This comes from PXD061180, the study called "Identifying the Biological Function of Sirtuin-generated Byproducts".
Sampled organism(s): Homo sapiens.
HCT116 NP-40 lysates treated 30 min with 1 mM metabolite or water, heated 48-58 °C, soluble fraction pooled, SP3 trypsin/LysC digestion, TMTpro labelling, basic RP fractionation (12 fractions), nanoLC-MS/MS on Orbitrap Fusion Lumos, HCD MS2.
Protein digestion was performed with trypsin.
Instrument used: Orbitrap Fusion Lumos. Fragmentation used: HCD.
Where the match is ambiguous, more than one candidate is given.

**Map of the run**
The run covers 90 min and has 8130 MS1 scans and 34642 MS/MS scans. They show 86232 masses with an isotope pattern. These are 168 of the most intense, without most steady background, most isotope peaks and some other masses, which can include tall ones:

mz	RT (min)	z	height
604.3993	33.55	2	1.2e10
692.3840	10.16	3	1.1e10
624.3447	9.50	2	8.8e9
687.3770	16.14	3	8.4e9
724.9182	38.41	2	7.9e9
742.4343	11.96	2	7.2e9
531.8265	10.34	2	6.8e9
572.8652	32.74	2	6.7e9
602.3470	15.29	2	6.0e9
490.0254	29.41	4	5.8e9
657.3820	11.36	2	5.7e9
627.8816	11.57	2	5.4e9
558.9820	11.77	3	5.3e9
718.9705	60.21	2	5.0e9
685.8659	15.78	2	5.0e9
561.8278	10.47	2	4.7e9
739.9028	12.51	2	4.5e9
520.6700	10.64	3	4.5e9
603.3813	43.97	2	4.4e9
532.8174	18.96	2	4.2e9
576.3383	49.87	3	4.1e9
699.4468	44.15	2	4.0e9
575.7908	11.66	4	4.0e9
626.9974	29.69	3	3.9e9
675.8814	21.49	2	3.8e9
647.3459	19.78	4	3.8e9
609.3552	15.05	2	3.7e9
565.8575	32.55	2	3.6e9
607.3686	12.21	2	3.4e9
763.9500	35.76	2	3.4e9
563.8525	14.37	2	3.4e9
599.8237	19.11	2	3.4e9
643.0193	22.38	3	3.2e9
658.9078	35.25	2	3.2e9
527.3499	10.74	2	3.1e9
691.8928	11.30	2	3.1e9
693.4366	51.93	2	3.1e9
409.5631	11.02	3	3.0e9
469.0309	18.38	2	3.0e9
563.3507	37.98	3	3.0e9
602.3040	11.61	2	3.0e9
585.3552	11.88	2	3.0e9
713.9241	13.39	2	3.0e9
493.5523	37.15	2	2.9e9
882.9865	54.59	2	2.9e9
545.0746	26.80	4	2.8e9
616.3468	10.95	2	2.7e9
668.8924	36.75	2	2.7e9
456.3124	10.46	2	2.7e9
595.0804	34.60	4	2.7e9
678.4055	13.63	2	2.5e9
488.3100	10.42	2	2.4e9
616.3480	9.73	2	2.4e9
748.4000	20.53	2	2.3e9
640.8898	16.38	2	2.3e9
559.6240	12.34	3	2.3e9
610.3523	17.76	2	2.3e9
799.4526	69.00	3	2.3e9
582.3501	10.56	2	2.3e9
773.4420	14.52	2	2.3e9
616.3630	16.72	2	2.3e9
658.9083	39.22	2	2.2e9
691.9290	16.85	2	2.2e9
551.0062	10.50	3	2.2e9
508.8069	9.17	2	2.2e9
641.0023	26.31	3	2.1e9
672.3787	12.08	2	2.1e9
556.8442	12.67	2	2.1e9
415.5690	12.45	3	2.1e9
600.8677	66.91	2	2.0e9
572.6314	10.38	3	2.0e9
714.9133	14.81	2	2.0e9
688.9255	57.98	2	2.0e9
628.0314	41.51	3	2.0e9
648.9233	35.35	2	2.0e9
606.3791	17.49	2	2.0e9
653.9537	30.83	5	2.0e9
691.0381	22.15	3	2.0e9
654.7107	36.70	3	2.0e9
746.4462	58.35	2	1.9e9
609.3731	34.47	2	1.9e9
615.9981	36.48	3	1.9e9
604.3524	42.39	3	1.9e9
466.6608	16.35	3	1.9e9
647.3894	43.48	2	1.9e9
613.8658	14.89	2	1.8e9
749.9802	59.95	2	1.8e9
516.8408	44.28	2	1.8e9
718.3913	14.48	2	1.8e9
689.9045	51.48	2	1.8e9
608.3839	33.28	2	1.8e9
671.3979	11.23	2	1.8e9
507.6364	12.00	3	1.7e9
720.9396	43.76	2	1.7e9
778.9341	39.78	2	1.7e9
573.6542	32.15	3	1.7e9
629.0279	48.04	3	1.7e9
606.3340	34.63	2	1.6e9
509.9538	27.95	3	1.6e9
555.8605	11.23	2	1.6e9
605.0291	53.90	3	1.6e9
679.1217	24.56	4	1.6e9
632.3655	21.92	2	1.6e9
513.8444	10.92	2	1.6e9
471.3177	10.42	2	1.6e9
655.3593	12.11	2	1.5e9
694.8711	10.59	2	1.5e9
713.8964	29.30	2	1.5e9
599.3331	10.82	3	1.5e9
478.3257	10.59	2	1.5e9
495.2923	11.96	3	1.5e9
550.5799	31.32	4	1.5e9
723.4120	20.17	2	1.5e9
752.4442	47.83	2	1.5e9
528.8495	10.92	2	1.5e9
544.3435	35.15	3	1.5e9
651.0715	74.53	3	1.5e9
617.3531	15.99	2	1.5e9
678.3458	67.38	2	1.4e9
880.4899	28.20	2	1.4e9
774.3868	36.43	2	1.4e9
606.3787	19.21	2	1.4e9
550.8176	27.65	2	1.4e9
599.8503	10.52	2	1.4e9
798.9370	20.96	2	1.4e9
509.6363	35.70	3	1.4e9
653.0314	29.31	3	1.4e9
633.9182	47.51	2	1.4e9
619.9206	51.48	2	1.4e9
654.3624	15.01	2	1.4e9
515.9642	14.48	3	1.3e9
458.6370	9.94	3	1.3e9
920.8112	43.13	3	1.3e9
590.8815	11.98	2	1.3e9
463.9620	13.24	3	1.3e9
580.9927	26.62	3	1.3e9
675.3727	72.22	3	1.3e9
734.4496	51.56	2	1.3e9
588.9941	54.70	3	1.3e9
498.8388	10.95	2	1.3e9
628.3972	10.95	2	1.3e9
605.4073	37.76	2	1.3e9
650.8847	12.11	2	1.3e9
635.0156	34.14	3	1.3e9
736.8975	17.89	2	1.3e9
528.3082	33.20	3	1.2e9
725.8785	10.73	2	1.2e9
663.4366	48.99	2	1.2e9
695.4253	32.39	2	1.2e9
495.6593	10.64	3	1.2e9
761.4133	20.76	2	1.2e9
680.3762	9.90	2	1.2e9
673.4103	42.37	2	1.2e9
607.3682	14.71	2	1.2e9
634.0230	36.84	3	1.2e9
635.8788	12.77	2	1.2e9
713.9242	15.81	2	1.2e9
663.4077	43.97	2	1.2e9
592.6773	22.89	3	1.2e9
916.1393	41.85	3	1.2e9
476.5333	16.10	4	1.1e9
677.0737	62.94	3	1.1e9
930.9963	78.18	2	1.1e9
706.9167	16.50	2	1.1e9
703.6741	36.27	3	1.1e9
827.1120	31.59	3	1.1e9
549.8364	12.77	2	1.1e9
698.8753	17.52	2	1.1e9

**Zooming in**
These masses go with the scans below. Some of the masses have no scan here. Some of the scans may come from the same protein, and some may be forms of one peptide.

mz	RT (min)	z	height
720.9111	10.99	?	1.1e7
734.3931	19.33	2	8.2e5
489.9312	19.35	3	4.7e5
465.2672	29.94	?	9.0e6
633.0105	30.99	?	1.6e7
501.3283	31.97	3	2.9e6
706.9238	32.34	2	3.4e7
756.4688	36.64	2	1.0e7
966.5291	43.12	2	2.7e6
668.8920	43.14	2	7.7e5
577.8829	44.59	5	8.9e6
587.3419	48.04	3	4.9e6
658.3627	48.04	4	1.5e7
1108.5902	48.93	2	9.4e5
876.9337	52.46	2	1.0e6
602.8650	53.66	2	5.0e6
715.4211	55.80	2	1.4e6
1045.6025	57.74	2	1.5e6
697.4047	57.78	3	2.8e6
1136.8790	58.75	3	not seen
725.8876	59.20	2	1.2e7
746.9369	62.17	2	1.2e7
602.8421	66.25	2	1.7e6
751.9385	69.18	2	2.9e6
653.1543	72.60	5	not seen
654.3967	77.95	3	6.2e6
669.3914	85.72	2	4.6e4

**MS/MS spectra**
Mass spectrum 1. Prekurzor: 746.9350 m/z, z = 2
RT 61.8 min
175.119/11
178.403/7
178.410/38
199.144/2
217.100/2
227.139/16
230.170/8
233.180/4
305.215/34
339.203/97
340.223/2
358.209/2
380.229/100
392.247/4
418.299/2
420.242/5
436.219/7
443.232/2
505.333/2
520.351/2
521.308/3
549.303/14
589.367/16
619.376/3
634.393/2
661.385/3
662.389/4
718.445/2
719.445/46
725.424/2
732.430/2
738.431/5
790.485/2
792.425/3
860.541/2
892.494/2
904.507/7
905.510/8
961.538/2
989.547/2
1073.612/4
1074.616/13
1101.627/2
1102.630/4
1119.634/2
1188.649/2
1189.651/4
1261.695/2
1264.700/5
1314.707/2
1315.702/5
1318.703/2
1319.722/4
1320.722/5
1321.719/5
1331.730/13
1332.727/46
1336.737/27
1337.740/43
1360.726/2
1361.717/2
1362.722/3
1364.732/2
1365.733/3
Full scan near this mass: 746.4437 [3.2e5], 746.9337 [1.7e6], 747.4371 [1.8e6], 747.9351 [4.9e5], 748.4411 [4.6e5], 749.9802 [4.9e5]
Candidates:
- (tmtpro)-SLNVADLTSLR (0.60)
Annotated peaks: y1 = 175.12 | y5 = 589.37 | y10 = 1101.63 | b1 = 392.25 | b2 = 505.33 | b3 = 619.38 | b4 = 718.45 | b6 = 904.51 | y3-NH3 = 358.21 | b9-NH3 = 1188.65 | precursor-NH3++ = 738.43 | cleaved tag = 305.22

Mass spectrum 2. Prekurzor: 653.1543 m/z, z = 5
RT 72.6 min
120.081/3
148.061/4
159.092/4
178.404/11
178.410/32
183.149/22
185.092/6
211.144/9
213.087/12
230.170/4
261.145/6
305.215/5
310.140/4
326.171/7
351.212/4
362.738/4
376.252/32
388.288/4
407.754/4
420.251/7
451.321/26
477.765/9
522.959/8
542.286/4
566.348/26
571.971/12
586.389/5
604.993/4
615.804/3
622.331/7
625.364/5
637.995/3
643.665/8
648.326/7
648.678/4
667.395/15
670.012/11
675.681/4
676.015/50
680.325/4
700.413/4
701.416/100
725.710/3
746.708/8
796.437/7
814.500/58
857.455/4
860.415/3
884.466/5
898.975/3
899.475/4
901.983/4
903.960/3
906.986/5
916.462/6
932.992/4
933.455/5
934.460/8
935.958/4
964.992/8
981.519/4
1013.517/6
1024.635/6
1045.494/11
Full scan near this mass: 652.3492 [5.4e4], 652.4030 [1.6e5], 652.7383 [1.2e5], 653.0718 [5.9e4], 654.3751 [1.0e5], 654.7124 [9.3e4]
Candidates:
- (tmtpro)-APLDIPIPDPPPK(tmtpro)DDEM(ox)ETDK(tmtpro) (0.99)
Annotated peaks: y1 = 451.32 | y2 = 566.35 | y3 = 667.40 | y4 = 796.44 | y10++ = 916.46 | y11++ = 964.99 | y11+++ = 643.67 | y12++ = 1013.52 | y12+++ = 676.02 | y14+++ = 746.71 | b1 = 376.25 | b3 = 586.39 | b4 = 701.42 | b5 = 814.50 | b7 = 1024.64 | y10-CH4SO++ = 884.47 | y11-CH4SO++ = 932.99 | y12-CH4SO++ = 981.52 | int. PL-CO = 183.15 | int. PD-CO = 185.09 | int. PL = 211.14 | int. PD = 213.09 | int. PDP = 310.14 | int. PLD = 326.17 | cleaved tag = 305.22

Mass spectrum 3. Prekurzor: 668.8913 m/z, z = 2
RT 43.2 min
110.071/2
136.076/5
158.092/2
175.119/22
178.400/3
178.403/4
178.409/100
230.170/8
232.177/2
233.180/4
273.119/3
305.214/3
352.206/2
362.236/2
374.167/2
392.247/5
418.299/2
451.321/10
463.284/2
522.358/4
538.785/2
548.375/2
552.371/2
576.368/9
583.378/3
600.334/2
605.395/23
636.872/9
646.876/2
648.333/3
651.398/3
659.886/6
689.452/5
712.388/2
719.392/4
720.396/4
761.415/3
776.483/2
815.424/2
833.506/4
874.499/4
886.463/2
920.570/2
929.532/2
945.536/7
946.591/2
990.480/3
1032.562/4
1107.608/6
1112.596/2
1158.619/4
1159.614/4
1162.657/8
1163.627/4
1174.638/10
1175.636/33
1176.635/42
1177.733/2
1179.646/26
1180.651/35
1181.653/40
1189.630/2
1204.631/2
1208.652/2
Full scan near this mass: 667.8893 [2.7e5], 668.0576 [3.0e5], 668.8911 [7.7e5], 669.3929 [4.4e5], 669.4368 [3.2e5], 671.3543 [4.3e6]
Candidates:
- (tmtpro)-SALLSGLTDR (0.99)
Annotated peaks: y1 = 175.12 | y6 = 648.33 | y7 = 761.42 | y8 = 874.50 | y9 = 945.54 | b1 = 392.25 | b2 = 463.28 | b3 = 576.37 | b4 = 689.45 | b5 = 776.48 | b6 = 833.51 | b7 = 946.59 | b9 = 1162.66 | y1-NH3 = 158.09 | y2-NH3 = 273.12 | y3-NH3 = 374.17 | a3 = 548.38 | precursor-H2O++ = 659.89 | cleaved tag = 305.21

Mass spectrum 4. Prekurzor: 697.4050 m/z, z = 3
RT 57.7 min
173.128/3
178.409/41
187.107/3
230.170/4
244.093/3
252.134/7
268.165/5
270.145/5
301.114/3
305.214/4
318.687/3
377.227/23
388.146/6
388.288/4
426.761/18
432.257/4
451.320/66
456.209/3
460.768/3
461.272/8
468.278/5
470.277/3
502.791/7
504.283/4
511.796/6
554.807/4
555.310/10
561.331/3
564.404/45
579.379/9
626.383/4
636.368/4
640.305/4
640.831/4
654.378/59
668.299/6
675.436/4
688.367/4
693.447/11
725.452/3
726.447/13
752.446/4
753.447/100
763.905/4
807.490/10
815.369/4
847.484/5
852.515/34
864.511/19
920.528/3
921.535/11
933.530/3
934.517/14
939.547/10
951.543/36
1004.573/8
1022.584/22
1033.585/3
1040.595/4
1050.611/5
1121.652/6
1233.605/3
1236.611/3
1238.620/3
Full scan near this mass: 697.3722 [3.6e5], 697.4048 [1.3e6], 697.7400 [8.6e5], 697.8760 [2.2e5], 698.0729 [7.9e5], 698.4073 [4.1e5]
Candidates:
- (tmtpro)-YSVVVSTVSGNELK(tmtpro) (0.99)
Annotated peaks: y1 = 451.32 | y2 = 564.40 | y3 = 693.45 | y4 = 807.49 | y5 = 864.51 | y6 = 951.54 | y7 = 1050.61 | b1 = 468.28 | b2 = 555.31 | b3 = 654.38 | b4 = 753.45 | b5 = 852.52 | b6 = 939.55 | b7 = 1040.60 | y3-H2O = 675.44 | y5-NH3 = 847.48 | y6-H2O = 933.53 | y6-NH3 = 934.52 | y7-NH3 = 1033.59 | b3-H2O = 636.37 | b6-H2O = 921.54 | b7-H2O = 1022.58 | b8-H2O = 1121.65 | a3 = 626.38 | a4 = 725.45 | int. SV = 187.11 | int. NE = 244.09 | int. GNE = 301.11 | int. SGNE = 388.15 | cleaved tag = 305.21

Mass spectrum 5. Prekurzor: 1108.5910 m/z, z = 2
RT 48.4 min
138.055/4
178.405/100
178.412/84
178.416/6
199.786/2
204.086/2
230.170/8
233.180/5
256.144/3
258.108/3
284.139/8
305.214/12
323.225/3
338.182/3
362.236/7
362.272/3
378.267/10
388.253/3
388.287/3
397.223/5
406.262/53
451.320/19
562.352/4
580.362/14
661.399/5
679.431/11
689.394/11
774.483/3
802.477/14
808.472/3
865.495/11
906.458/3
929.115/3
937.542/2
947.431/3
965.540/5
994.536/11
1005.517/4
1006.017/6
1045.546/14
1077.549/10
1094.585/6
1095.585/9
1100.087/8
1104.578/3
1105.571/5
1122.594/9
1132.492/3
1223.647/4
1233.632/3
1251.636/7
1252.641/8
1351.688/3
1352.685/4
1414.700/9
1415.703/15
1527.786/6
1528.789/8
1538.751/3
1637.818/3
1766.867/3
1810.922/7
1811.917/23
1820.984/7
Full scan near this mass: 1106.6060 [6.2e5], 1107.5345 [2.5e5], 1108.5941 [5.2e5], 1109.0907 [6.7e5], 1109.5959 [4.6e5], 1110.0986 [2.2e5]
Candidates:
- (tmtpro)-TPWLYEQEGEVEK(tmtpro) (0.99)
Annotated peaks: y1 = 451.32 | y2 = 580.36 | y3 = 679.43 | y4 = 808.47 | y5 = 865.50 | y6 = 994.54 | y7 = 1122.59 | y8 = 1251.64 | y9 = 1414.70 | y10 = 1527.79 | y12 = 1810.92 | b1 = 406.26 | b3 = 689.39 | b4 = 802.48 | b5 = 965.54 | b6 = 1094.59 | b8 = 1351.69 | y2-H2O = 562.35 | y7-H2O = 1104.58 | y7-NH3 = 1105.57 | y8-H2O = 1233.63 | a1 = 378.27 | a3 = 661.40 | a4 = 774.48 | a5 = 937.54 | int. PWL = 397.22 | cleaved tag = 305.21 | y8 isotope = 1252.64 | b8 isotope = 1352.69 | y9 isotope = 1415.70 | y10 isotope = 1528.79

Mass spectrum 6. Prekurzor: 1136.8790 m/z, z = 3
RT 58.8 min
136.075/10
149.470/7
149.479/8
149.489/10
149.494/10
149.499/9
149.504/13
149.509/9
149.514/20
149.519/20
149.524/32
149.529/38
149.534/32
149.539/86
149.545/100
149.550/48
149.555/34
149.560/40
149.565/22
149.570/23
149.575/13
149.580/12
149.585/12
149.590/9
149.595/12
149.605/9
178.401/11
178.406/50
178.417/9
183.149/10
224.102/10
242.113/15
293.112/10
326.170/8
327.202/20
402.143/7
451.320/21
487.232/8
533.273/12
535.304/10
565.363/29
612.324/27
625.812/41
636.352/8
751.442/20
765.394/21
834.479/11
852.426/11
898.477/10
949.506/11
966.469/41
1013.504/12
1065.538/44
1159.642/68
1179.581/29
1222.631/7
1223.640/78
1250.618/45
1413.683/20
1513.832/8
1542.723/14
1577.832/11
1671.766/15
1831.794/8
Candidates:
- (tmtpro)-TETESNVNAYEEC(cam)PSGIPIDM(ox)WNK(tmtpro) (0.99)
Annotated peaks: y1 = 451.32 | y2 = 565.36 | y3 = 751.44 | y4 = 898.48 | y5 = 1013.50 | y7 = 1223.64 | y7++ = 612.32 | y11 = 1577.83 | b2 = 535.30 | b3 = 636.35 | b4 = 765.39 | b5 = 852.43 | b6 = 966.47 | b7 = 1065.54 | b8 = 1179.58 | b9 = 1250.62 | b10 = 1413.68 | b11 = 1542.72 | b12 = 1671.77 | b13 = 1831.79 | y4-CH4SO = 834.48 | y5-CH4SO = 949.51 | y7-CH4SO = 1159.64 | y11-CH4SO = 1513.83 | a9 = 1222.63 | int. PSG-H2O = 224.10 | int. PSG = 242.11 | int. PID = 326.17 | int. C(cam)PSG = 402.14 | immonium Y = 136.08

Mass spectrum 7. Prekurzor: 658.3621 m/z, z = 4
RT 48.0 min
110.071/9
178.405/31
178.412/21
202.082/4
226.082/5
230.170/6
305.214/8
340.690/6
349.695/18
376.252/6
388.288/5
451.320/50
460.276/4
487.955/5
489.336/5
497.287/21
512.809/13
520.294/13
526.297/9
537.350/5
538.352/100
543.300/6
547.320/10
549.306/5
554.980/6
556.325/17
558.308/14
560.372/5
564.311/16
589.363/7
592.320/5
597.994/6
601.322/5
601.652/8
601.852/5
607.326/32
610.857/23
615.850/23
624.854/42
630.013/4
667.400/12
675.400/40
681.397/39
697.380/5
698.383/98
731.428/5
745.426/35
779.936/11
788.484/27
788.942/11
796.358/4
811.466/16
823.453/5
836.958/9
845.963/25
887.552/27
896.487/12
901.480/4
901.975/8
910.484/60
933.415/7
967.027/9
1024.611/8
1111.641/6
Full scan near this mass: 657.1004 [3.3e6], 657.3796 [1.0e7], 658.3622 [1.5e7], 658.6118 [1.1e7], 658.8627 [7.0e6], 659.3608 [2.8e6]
Candidates:
- (tmtpro)-ALADLVHSHIQSNELC(cam)SK(tmtpro) (0.99)
Annotated peaks: y1 = 451.32 | y2 = 538.35 | y3 = 698.38 | y3++ = 349.70 | y4 = 811.47 | b1 = 376.25 | b2 = 489.34 | b3 = 560.37 | b4 = 675.40 | b5 = 788.48 | b6 = 887.55 | b7 = 1024.61 | b7++ = 512.81 | b8 = 1111.64 | b8++ = 556.33 | b9++ = 624.85 | b10++ = 681.40 | b11++ = 745.43 | b11+++ = 497.29 | b12++ = 788.94 | b12+++ = 526.30 | b13++ = 845.96 | b13+++ = 564.31 | b14++ = 910.48 | b14+++ = 607.33 | b15++ = 967.03 | y3-H2O++ = 340.69 | b8-H2O++ = 547.32 | b9-H2O++ = 615.85 | b12-H2O++ = 779.94 | b13-H2O++ = 836.96 | b14-H2O++ = 901.48 | b14-NH3++ = 901.98 | int. SN = 202.08 | immonium H = 110.07 | cleaved tag = 305.21

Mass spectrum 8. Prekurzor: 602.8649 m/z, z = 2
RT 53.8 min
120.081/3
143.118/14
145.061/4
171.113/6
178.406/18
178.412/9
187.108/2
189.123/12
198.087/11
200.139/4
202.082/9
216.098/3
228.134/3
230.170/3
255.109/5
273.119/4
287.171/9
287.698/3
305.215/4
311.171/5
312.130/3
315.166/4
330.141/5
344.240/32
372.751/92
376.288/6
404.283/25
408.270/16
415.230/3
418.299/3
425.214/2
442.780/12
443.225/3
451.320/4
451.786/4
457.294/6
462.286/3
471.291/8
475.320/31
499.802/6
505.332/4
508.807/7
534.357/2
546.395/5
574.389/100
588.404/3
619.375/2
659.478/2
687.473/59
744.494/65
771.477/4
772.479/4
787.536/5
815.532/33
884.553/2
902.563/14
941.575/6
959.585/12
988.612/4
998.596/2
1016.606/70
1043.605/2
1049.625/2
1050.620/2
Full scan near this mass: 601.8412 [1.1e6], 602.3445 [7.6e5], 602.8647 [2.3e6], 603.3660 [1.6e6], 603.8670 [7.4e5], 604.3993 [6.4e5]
Candidates:
- (tmtpro)-VAVLGASGGIG (0.99)
Annotated peaks: y2 = 189.12 | b1 = 404.28 | b2 = 475.32 | b3 = 574.39 | b4 = 687.47 | b5 = 744.49 | b6 = 815.53 | b7 = 902.56 | b8 = 959.59 | b9 = 1016.61 | y2-H2O = 171.11 | y3-H2O = 228.13 | y6-H2O = 443.23 | b7-H2O = 884.55 | b8-H2O = 941.58 | b9-H2O = 998.60 | a1 = 376.29 | a3 = 546.40 | a4 = 659.48 | a6 = 787.54 | a9 = 988.61 | int. SG = 145.06 | int. GAS-H2O = 198.09 | int. SGG = 202.08 | int. GAS = 216.10 | int. GASG = 273.12 | int. SGGI = 315.17 | cleaved tag = 305.22

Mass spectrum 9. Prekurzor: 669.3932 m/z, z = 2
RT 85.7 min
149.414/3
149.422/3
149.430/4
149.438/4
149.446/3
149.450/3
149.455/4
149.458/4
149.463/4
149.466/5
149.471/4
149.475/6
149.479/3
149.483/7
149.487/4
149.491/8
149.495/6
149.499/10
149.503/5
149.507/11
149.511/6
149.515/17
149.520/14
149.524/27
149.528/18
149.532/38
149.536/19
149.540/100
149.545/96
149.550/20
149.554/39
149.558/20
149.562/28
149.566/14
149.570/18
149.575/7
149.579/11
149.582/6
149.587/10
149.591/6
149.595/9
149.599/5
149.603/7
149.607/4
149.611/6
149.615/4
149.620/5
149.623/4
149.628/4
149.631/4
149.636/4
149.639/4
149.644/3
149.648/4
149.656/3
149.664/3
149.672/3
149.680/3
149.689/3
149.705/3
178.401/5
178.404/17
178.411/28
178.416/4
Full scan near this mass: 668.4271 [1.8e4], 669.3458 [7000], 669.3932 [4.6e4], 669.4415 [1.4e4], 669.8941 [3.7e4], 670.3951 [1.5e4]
Candidates: unknown

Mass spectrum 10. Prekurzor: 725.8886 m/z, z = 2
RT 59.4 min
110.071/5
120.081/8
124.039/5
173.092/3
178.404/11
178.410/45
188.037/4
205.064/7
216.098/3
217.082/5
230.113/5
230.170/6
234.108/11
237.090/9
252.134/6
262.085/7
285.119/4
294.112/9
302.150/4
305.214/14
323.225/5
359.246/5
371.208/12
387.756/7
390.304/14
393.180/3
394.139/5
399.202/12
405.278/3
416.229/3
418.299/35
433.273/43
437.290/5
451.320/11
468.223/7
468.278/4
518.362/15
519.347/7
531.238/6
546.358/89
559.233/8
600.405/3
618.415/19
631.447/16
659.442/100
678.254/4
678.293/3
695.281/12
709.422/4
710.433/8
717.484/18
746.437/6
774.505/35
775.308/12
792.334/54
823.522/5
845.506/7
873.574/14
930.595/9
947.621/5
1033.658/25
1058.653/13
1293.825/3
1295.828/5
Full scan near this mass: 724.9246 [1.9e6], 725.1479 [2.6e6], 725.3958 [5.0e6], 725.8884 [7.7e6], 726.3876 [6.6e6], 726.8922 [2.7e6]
Candidates:
- (tmtpro)-QIIPPGFC(cam)TN (0.99)
Annotated peaks: y2 = 234.11 | y3 = 394.14 | y6 = 695.28 | y7 = 792.33 | b1 = 433.27 | b2 = 546.36 | b3 = 659.44 | y2-H2O = 216.10 | y2-NH3 = 217.08 | y6-NH3 = 678.25 | y7-NH3 = 775.31 | a1 = 405.28 | a2 = 518.36 | a3 = 631.45 | int. PPG = 252.13 | int. C(cam)T = 262.09 | int. PGF = 302.15 | int. PPGF = 399.20 | int. PPGFC(cam) = 559.23 | immonium F = 120.08 | cleaved tag = 305.21

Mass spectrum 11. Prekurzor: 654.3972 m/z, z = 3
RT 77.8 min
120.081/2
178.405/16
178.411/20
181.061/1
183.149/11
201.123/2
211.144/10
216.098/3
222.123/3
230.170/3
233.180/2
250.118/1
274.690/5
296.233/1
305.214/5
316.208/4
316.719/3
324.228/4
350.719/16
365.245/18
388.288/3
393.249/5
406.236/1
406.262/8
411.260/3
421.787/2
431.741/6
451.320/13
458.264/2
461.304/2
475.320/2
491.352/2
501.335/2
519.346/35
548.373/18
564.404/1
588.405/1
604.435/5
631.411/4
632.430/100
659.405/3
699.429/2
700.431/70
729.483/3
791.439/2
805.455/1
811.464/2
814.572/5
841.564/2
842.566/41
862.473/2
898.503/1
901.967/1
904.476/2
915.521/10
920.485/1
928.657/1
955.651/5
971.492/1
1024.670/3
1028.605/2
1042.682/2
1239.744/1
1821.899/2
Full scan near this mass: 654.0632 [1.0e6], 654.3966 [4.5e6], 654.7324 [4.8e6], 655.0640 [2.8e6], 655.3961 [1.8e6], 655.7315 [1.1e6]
Candidates:
- (tmtpro)-TIIPLISQC(cam)T(-h2o)PK(tmtpro) (0.90)
Annotated peaks: y1 = 451.32 | y2 = 548.37 | y2++ = 274.69 | y3 = 631.41 | y3++ = 316.21 | y4 = 791.44 | b1 = 406.26 | b2 = 519.35 | b3 = 632.43 | b4 = 729.48 | b5 = 842.57 | b6 = 955.65 | b7 = 1042.68 | b2-H2O = 501.34 | b7-H2O = 1024.67 | a2 = 491.35 | a3 = 604.44 | a5 = 814.57 | int. IP-CO = 183.15 | int. IS = 201.12 | int. IP = 211.14 | int. SQ = 216.10 | int. IIP = 324.23 | int. PLIS = 411.26 | cleaved tag = 305.21

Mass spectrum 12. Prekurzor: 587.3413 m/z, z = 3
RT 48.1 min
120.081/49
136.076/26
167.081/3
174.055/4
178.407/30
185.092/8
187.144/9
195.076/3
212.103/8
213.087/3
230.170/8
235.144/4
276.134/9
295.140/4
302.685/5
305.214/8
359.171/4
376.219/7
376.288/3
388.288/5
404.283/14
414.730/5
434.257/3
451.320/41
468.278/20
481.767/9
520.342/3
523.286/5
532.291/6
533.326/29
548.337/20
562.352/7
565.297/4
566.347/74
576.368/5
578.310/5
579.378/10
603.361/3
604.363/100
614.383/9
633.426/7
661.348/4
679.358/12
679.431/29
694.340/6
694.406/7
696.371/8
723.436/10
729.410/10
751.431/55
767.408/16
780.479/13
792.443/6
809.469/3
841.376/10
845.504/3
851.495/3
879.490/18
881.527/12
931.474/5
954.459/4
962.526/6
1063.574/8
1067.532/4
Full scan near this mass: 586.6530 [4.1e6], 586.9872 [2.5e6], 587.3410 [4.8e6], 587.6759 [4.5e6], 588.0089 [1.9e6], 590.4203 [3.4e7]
Candidates:
- (tmtpro)-VEAFQTTIS(fo)K(tmtpro) (0.90)
Annotated peaks: y1 = 451.32 | y2 = 566.35 | y3 = 679.43 | y4 = 780.48 | y5 = 881.53 | b1 = 404.28 | b2 = 533.33 | b3 = 604.36 | b4 = 751.43 | b5 = 879.49 | y2-H2O = 548.34 | b6-H2O = 962.53 | b7-H2O = 1063.57 | a1 = 376.29 | a3 = 576.37 | a4 = 723.44 | a5 = 851.50 | int. FQ = 276.13 | immonium F = 120.08 | cleaved tag = 305.21

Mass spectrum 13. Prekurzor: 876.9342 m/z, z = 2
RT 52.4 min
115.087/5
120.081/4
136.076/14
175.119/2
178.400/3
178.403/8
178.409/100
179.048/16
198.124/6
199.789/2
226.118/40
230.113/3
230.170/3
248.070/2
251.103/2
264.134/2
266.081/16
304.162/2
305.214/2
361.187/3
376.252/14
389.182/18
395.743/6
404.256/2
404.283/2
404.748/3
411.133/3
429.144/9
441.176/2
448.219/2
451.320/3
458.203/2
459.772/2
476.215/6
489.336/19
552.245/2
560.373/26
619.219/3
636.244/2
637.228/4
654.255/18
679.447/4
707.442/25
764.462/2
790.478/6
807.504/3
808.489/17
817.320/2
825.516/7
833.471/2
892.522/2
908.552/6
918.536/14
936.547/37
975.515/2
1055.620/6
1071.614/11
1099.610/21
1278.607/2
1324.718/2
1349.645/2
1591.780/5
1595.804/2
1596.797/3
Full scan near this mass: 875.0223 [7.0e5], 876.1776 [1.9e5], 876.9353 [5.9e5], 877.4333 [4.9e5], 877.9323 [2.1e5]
Candidates:
- (tmtpro)-AIAFTQYPQYSC(cam) (0.99)
Annotated peaks: y1 = 179.05 | y2 = 266.08 | y3 = 429.14 | y5 = 654.26 | y6 = 817.32 | b1 = 376.25 | b2 = 489.34 | b3 = 560.37 | b4 = 707.44 | b5 = 808.49 | b6 = 936.55 | b7 = 1099.61 | b9 = 1324.72 | y2-H2O = 248.07 | y3-H2O = 411.13 | y5-H2O = 636.24 | y5-NH3 = 637.23 | b5-H2O = 790.48 | b6-H2O = 918.54 | a4 = 679.45 | a6 = 908.55 | a7 = 1071.61 | int. PQ-CO = 198.12 | int. PQ = 226.12 | int. TQ = 230.11 | int. YS = 251.10 | int. QYP = 389.18 | int. AFTQ = 448.22 | int. PQYS = 476.22 | int. YPQY = 552.25 | immonium F = 120.08 | immonium Y = 136.08 | cleaved tag = 305.21

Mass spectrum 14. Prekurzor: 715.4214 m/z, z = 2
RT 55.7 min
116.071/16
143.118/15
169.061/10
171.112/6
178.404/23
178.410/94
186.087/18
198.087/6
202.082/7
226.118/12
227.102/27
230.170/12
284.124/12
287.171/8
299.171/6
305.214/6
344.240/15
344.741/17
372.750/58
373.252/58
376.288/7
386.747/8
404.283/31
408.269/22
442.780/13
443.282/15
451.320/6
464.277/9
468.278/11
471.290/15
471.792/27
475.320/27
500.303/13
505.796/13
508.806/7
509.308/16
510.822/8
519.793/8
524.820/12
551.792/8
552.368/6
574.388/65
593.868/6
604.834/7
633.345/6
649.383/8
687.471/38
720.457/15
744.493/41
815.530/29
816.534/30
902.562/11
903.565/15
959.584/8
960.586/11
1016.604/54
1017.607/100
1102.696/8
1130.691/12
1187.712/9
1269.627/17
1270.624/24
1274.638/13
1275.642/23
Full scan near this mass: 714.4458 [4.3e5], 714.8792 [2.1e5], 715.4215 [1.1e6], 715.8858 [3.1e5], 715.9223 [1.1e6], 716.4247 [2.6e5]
Relative to scan 8, the neutral mass is about 225.11 Da heavier. Shared peaks include scan 8's b2, b3, b4, b5, b6, b7, b8 and b9.
Candidates:
- (tmtpro)-VAVLGASGGIGQP (0.99)
Annotated peaks: y1 = 116.07 | b1 = 404.28 | b2 = 475.32 | b3 = 574.39 | b4 = 687.47 | b5 = 744.49 | b6 = 815.53 | b7 = 902.56 | b8 = 959.58 | b9 = 1016.60 | y2-H2O = 226.12 | y2-NH3 = 227.10 | y3-NH3 = 284.12 | a1 = 376.29 | int. SGG = 202.08 | int. IGQ = 299.17 | cleaved tag = 305.21 | b6 isotope = 816.53

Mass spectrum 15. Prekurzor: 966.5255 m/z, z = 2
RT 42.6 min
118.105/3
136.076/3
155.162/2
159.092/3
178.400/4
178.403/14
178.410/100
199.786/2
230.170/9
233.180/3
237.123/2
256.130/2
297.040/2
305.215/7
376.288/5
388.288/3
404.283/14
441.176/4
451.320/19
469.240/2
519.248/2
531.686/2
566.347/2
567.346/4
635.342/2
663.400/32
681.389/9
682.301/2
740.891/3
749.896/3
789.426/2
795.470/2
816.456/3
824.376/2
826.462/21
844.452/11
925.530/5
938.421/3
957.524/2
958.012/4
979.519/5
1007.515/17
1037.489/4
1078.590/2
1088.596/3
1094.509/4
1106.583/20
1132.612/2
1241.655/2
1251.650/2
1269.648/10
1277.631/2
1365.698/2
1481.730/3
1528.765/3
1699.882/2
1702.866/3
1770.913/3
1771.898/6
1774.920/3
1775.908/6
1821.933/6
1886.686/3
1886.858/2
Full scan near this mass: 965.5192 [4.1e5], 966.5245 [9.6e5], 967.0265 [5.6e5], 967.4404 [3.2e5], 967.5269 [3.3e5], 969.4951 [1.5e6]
Candidates:
- (tmtpro)-VYNYYVYPDK(tmtpro) (0.99)
Annotated peaks: y1 = 451.32 | y2 = 566.35 | y3 = 663.40 | y4 = 826.46 | y5 = 925.53 | y6 = 1088.60 | y7 = 1251.65 | y8 = 1365.70 | y9 = 1528.77 | b1 = 404.28 | b2 = 567.35 | b3 = 681.39 | b4 = 844.45 | b5 = 1007.52 | b6 = 1106.58 | b7 = 1269.65 | b9 = 1481.73 | a1 = 376.29 | a4 = 816.46 | a5 = 979.52 | a6 = 1078.59 | a7 = 1241.66 | precursor-H2O++ = 957.52 | precursor-NH3++ = 958.01 | int. YNY = 441.18 | immonium Y = 136.08 | cleaved tag = 305.22

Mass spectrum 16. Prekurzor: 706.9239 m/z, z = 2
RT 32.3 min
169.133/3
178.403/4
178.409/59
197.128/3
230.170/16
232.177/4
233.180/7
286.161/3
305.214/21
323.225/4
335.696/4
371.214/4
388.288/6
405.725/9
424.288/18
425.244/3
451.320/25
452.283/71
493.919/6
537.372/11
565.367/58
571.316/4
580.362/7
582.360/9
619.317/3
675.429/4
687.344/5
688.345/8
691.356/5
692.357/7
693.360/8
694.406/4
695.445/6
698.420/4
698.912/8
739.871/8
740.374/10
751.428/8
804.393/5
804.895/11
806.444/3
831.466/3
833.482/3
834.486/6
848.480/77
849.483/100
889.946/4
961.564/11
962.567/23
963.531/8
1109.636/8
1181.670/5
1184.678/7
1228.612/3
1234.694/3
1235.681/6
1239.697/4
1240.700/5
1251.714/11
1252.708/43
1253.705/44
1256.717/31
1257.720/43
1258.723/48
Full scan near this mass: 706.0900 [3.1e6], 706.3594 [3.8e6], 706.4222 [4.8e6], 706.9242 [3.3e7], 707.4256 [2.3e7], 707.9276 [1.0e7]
Candidates:
- (tmtpro)-FLPGNEK(tmtpro) (0.99)
Annotated peaks: y1 = 451.32 | y2 = 580.36 | y3 = 694.41 | y4 = 751.43 | y5 = 848.48 | y6 = 961.56 | b1 = 452.28 | b2 = 565.37 | b5 = 833.48 | a1 = 424.29 | a2 = 537.37 | cleaved tag = 305.21

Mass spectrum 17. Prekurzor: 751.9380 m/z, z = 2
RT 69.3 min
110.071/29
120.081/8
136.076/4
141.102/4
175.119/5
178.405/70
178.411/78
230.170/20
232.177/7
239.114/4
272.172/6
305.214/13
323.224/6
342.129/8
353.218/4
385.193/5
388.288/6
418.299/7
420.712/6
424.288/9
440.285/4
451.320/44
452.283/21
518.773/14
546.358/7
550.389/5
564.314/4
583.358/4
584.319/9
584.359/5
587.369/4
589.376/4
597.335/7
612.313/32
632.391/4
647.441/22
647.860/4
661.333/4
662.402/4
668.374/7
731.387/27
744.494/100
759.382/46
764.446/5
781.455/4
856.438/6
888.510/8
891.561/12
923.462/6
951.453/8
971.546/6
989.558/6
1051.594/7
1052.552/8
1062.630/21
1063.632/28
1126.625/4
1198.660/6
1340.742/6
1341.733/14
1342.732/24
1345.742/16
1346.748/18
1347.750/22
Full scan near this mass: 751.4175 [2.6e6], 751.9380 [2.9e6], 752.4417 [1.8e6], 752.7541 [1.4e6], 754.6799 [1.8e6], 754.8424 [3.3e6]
Candidates:
- (tmtpro)-FC(cam)FPPVK(tmtpro) (0.99)
Annotated peaks: y1 = 451.32 | y2 = 550.39 | y3 = 647.44 | y4 = 744.49 | y5 = 891.56 | y6 = 1051.59 | b1 = 452.28 | b2 = 612.31 | b3 = 759.38 | b4 = 856.44 | b6 = 1052.55 | a1 = 424.29 | a2 = 584.32 | a3 = 731.39 | immonium F = 120.08 | cleaved tag = 305.21

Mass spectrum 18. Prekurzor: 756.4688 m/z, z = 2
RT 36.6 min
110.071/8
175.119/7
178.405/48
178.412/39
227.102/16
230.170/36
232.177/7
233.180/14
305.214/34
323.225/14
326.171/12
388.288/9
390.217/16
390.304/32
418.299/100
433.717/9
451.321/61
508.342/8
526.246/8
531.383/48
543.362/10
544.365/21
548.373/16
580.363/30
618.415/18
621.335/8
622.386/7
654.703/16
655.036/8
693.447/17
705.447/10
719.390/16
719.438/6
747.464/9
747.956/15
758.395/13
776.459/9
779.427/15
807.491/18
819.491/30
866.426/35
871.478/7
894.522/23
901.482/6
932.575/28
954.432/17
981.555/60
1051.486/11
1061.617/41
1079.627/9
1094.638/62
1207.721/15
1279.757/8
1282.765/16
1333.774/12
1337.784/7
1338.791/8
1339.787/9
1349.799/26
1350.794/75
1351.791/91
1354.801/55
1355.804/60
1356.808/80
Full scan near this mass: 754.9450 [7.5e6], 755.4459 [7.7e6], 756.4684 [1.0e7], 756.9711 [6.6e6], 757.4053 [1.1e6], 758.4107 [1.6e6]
Candidates:
- (tmtpro)-IISSNLEK(tmtpro) (0.99)
Annotated peaks: y1 = 451.32 | y2 = 580.36 | y3 = 693.45 | y4 = 807.49 | y5 = 894.52 | y6 = 981.56 | y7 = 1094.64 | b1 = 418.30 | b2 = 531.38 | b3 = 618.42 | b4 = 705.45 | b5 = 819.49 | b6 = 932.58 | b7 = 1061.62 | a1 = 390.30 | precursor-H2O++ = 747.46 | precursor-NH3++ = 747.96 | cleaved tag = 305.21

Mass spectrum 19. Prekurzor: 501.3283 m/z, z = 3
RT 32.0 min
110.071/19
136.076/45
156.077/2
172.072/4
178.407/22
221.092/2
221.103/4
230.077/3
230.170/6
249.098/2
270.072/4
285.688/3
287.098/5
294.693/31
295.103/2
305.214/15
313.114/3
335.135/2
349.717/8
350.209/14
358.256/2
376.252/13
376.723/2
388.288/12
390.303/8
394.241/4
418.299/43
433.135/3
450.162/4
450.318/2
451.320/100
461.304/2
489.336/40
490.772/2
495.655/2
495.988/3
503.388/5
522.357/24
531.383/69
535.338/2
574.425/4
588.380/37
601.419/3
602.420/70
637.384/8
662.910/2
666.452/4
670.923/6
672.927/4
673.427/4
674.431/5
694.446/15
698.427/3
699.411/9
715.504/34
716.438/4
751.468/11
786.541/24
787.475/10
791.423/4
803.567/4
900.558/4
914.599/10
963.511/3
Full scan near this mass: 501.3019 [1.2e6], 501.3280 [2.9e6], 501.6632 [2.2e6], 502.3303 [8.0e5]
Candidates:
- (tmtpro)-ALLLAQHK(tmtpro) (0.75)
Annotated peaks: y1 = 451.32 | y2 = 588.38 | y2++ = 294.69 | y3 = 716.44 | y4 = 787.48 | y4++ = 394.24 | y5 = 900.56 | b1 = 376.25 | b2 = 489.34 | b3 = 602.42 | b4 = 715.50 | b5 = 786.54 | b6 = 914.60 | y3-H2O = 698.43 | y3-NH3 = 699.41 | y3-NH3++ = 350.21 | a3 = 574.43 | precursor-NH3+++ = 495.66 | immonium H = 110.07 | cleaved tag = 305.21 | precursor-NH3+++ isotope = 495.99

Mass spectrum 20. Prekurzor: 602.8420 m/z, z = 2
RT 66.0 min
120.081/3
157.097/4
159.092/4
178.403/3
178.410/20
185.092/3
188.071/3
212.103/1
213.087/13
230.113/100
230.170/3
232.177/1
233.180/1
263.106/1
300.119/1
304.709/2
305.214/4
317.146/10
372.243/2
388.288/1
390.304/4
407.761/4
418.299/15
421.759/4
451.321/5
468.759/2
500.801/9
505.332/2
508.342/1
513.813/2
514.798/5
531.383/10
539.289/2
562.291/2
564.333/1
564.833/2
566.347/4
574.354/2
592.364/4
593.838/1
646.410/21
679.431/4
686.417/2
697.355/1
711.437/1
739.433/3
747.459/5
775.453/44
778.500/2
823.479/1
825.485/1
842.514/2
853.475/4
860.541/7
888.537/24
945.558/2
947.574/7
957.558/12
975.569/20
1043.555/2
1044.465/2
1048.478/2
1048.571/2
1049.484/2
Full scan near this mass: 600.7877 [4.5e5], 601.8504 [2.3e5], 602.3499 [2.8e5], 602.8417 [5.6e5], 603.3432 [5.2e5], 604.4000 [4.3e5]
Candidates:
- (tmtpro)-LLDELSPN (0.99)
Annotated peaks: y2 = 230.11 | y3 = 317.15 | b1 = 418.30 | b2 = 531.38 | b3 = 646.41 | b4 = 775.45 | b5 = 888.54 | b6 = 975.57 | y2-H2O = 212.10 | y2-NH3 = 213.09 | y3-NH3 = 300.12 | b6-H2O = 957.56 | a1 = 390.30 | a4 = 747.46 | a5 = 860.54 | a6 = 947.57 | precursor-H2O++ = 593.84 | int. SP-CO = 157.10 | int. SP = 185.09 | cleaved tag = 305.21

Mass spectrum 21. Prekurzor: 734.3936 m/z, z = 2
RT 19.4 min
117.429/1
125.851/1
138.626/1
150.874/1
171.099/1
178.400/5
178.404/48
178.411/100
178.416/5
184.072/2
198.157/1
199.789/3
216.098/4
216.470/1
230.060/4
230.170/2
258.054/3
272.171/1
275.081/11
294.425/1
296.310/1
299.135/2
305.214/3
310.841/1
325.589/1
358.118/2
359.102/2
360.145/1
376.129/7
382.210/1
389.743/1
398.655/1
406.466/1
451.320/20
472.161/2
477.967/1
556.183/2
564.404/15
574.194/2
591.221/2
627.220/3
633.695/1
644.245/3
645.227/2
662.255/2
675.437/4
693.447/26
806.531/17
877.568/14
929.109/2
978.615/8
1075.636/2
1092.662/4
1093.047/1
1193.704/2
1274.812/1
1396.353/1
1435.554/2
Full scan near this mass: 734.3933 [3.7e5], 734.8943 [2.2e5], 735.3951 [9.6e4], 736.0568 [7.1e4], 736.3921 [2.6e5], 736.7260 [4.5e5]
Candidates:
- C(cam)NTNTAIELK(tmtpro) (0.99)
Annotated peaks: y1 = 451.32 | y2 = 564.40 | y3 = 693.45 | y4 = 806.53 | y5 = 877.57 | y6 = 978.62 | y7 = 1092.66 | y8 = 1193.70 | b2 = 275.08 | b3 = 376.13 | b5 = 591.22 | b6 = 662.26 | y3-H2O = 675.44 | y7-NH3 = 1075.64 | b2-NH3 = 258.05 | b3-H2O = 358.12 | b3-NH3 = 359.10 | b4-H2O = 472.16 | b5-NH3 = 574.19 | b6-H2O = 644.25 | b6-NH3 = 645.23 | int. NT = 216.10 | cleaved tag = 305.21

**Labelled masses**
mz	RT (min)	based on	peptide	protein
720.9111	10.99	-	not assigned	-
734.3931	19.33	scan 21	C(cam)NTNTAIELK(tmtpro)	HAT1
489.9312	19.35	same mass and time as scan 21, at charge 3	C(cam)NTNTAIELK(tmtpro)	HAT1
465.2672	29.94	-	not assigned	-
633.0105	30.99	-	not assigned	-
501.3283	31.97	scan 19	(tmtpro)-ALLLAQHK(tmtpro) (uncertain)	-
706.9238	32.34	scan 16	(tmtpro)-FLPGNEK(tmtpro)	PSME2
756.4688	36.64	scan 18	(tmtpro)-IISSNLEK(tmtpro)	PSME2
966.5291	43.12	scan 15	(tmtpro)-VYNYYVYPDK(tmtpro)	HAT1
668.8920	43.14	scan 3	(tmtpro)-SALLSGLTDR	ECPAS
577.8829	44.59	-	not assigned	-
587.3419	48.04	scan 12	(tmtpro)-VEAFQTTIS(fo)K(tmtpro)	PSME2
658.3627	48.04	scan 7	(tmtpro)-ALADLVHSHIQSNELC(cam)SK(tmtpro)	FECH
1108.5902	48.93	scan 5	(tmtpro)-TPWLYEQEGEVEK(tmtpro)	PCM1
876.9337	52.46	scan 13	(tmtpro)-AIAFTQYPQYSC(cam)	FECH
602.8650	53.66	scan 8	(tmtpro)-VAVLGASGGIG	MDH2
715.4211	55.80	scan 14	(tmtpro)-VAVLGASGGIGQP	MDH2
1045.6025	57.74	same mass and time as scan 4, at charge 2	(tmtpro)-YSVVVSTVSGNELK(tmtpro)	ECPAS
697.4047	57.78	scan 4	(tmtpro)-YSVVVSTVSGNELK(tmtpro)	ECPAS
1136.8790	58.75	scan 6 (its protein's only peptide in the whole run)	(tmtpro)-TETESNVNAYEEC(cam)PSGIPIDM(ox)WNK(tmtpro)	FAM204A (rests on one peptide)
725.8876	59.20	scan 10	(tmtpro)-QIIPPGFC(cam)TN	HAT1
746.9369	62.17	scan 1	(tmtpro)-SLNVADLTSLR (uncertain)	PSME2, if the peptide is right
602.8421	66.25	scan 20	(tmtpro)-LLDELSPN	FECH
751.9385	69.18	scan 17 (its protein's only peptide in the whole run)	(tmtpro)-FC(cam)FPPVK(tmtpro)	GNE (rests on one peptide)
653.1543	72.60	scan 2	(tmtpro)-APLDIPIPDPPPK(tmtpro)DDEM(ox)ETDK(tmtpro)	PSME2
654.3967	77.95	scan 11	(tmtpro)-TIIPLISQC(cam)T(-h2o)PK(tmtpro)	MDH2
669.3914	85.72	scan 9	not assigned	-

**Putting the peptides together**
- Scans 2, 12, 16 and 18: 4 peptides of Proteasome activator complex subunit 2 (PSME2, Q9UL46). These scans cover residues 62-82, 93-99, 157-166 and 219-226 of its 239 residues. Scan 1 may belong here too.
- Scans 3 and 4: 2 peptides of Proteasome adapter and scaffold protein ECM29 (ECPAS, Q5VYK3). These scans cover residues 717-730 and 1403-1412 of its 1845 residues.
- Scans 7, 13 and 20: 3 peptides of Ferrochelatase, mitochondrial (FECH, P22830). These scans cover residues 146-153, 185-196 and 380-397 of its 423 residues.
- Scans 8, 11 and 14: 3 peptides of Malate dehydrogenase, mitochondrial (MDH2, P40926). These scans cover residues 27-39 and 204-215 of its 338 residues.
- Scans 10, 15 and 21: 3 peptides of Histone acetyltransferase type B catalytic subunit (HAT1, O14929). These scans cover residues 27-36, 113-122 and 224-233 of its 419 residues.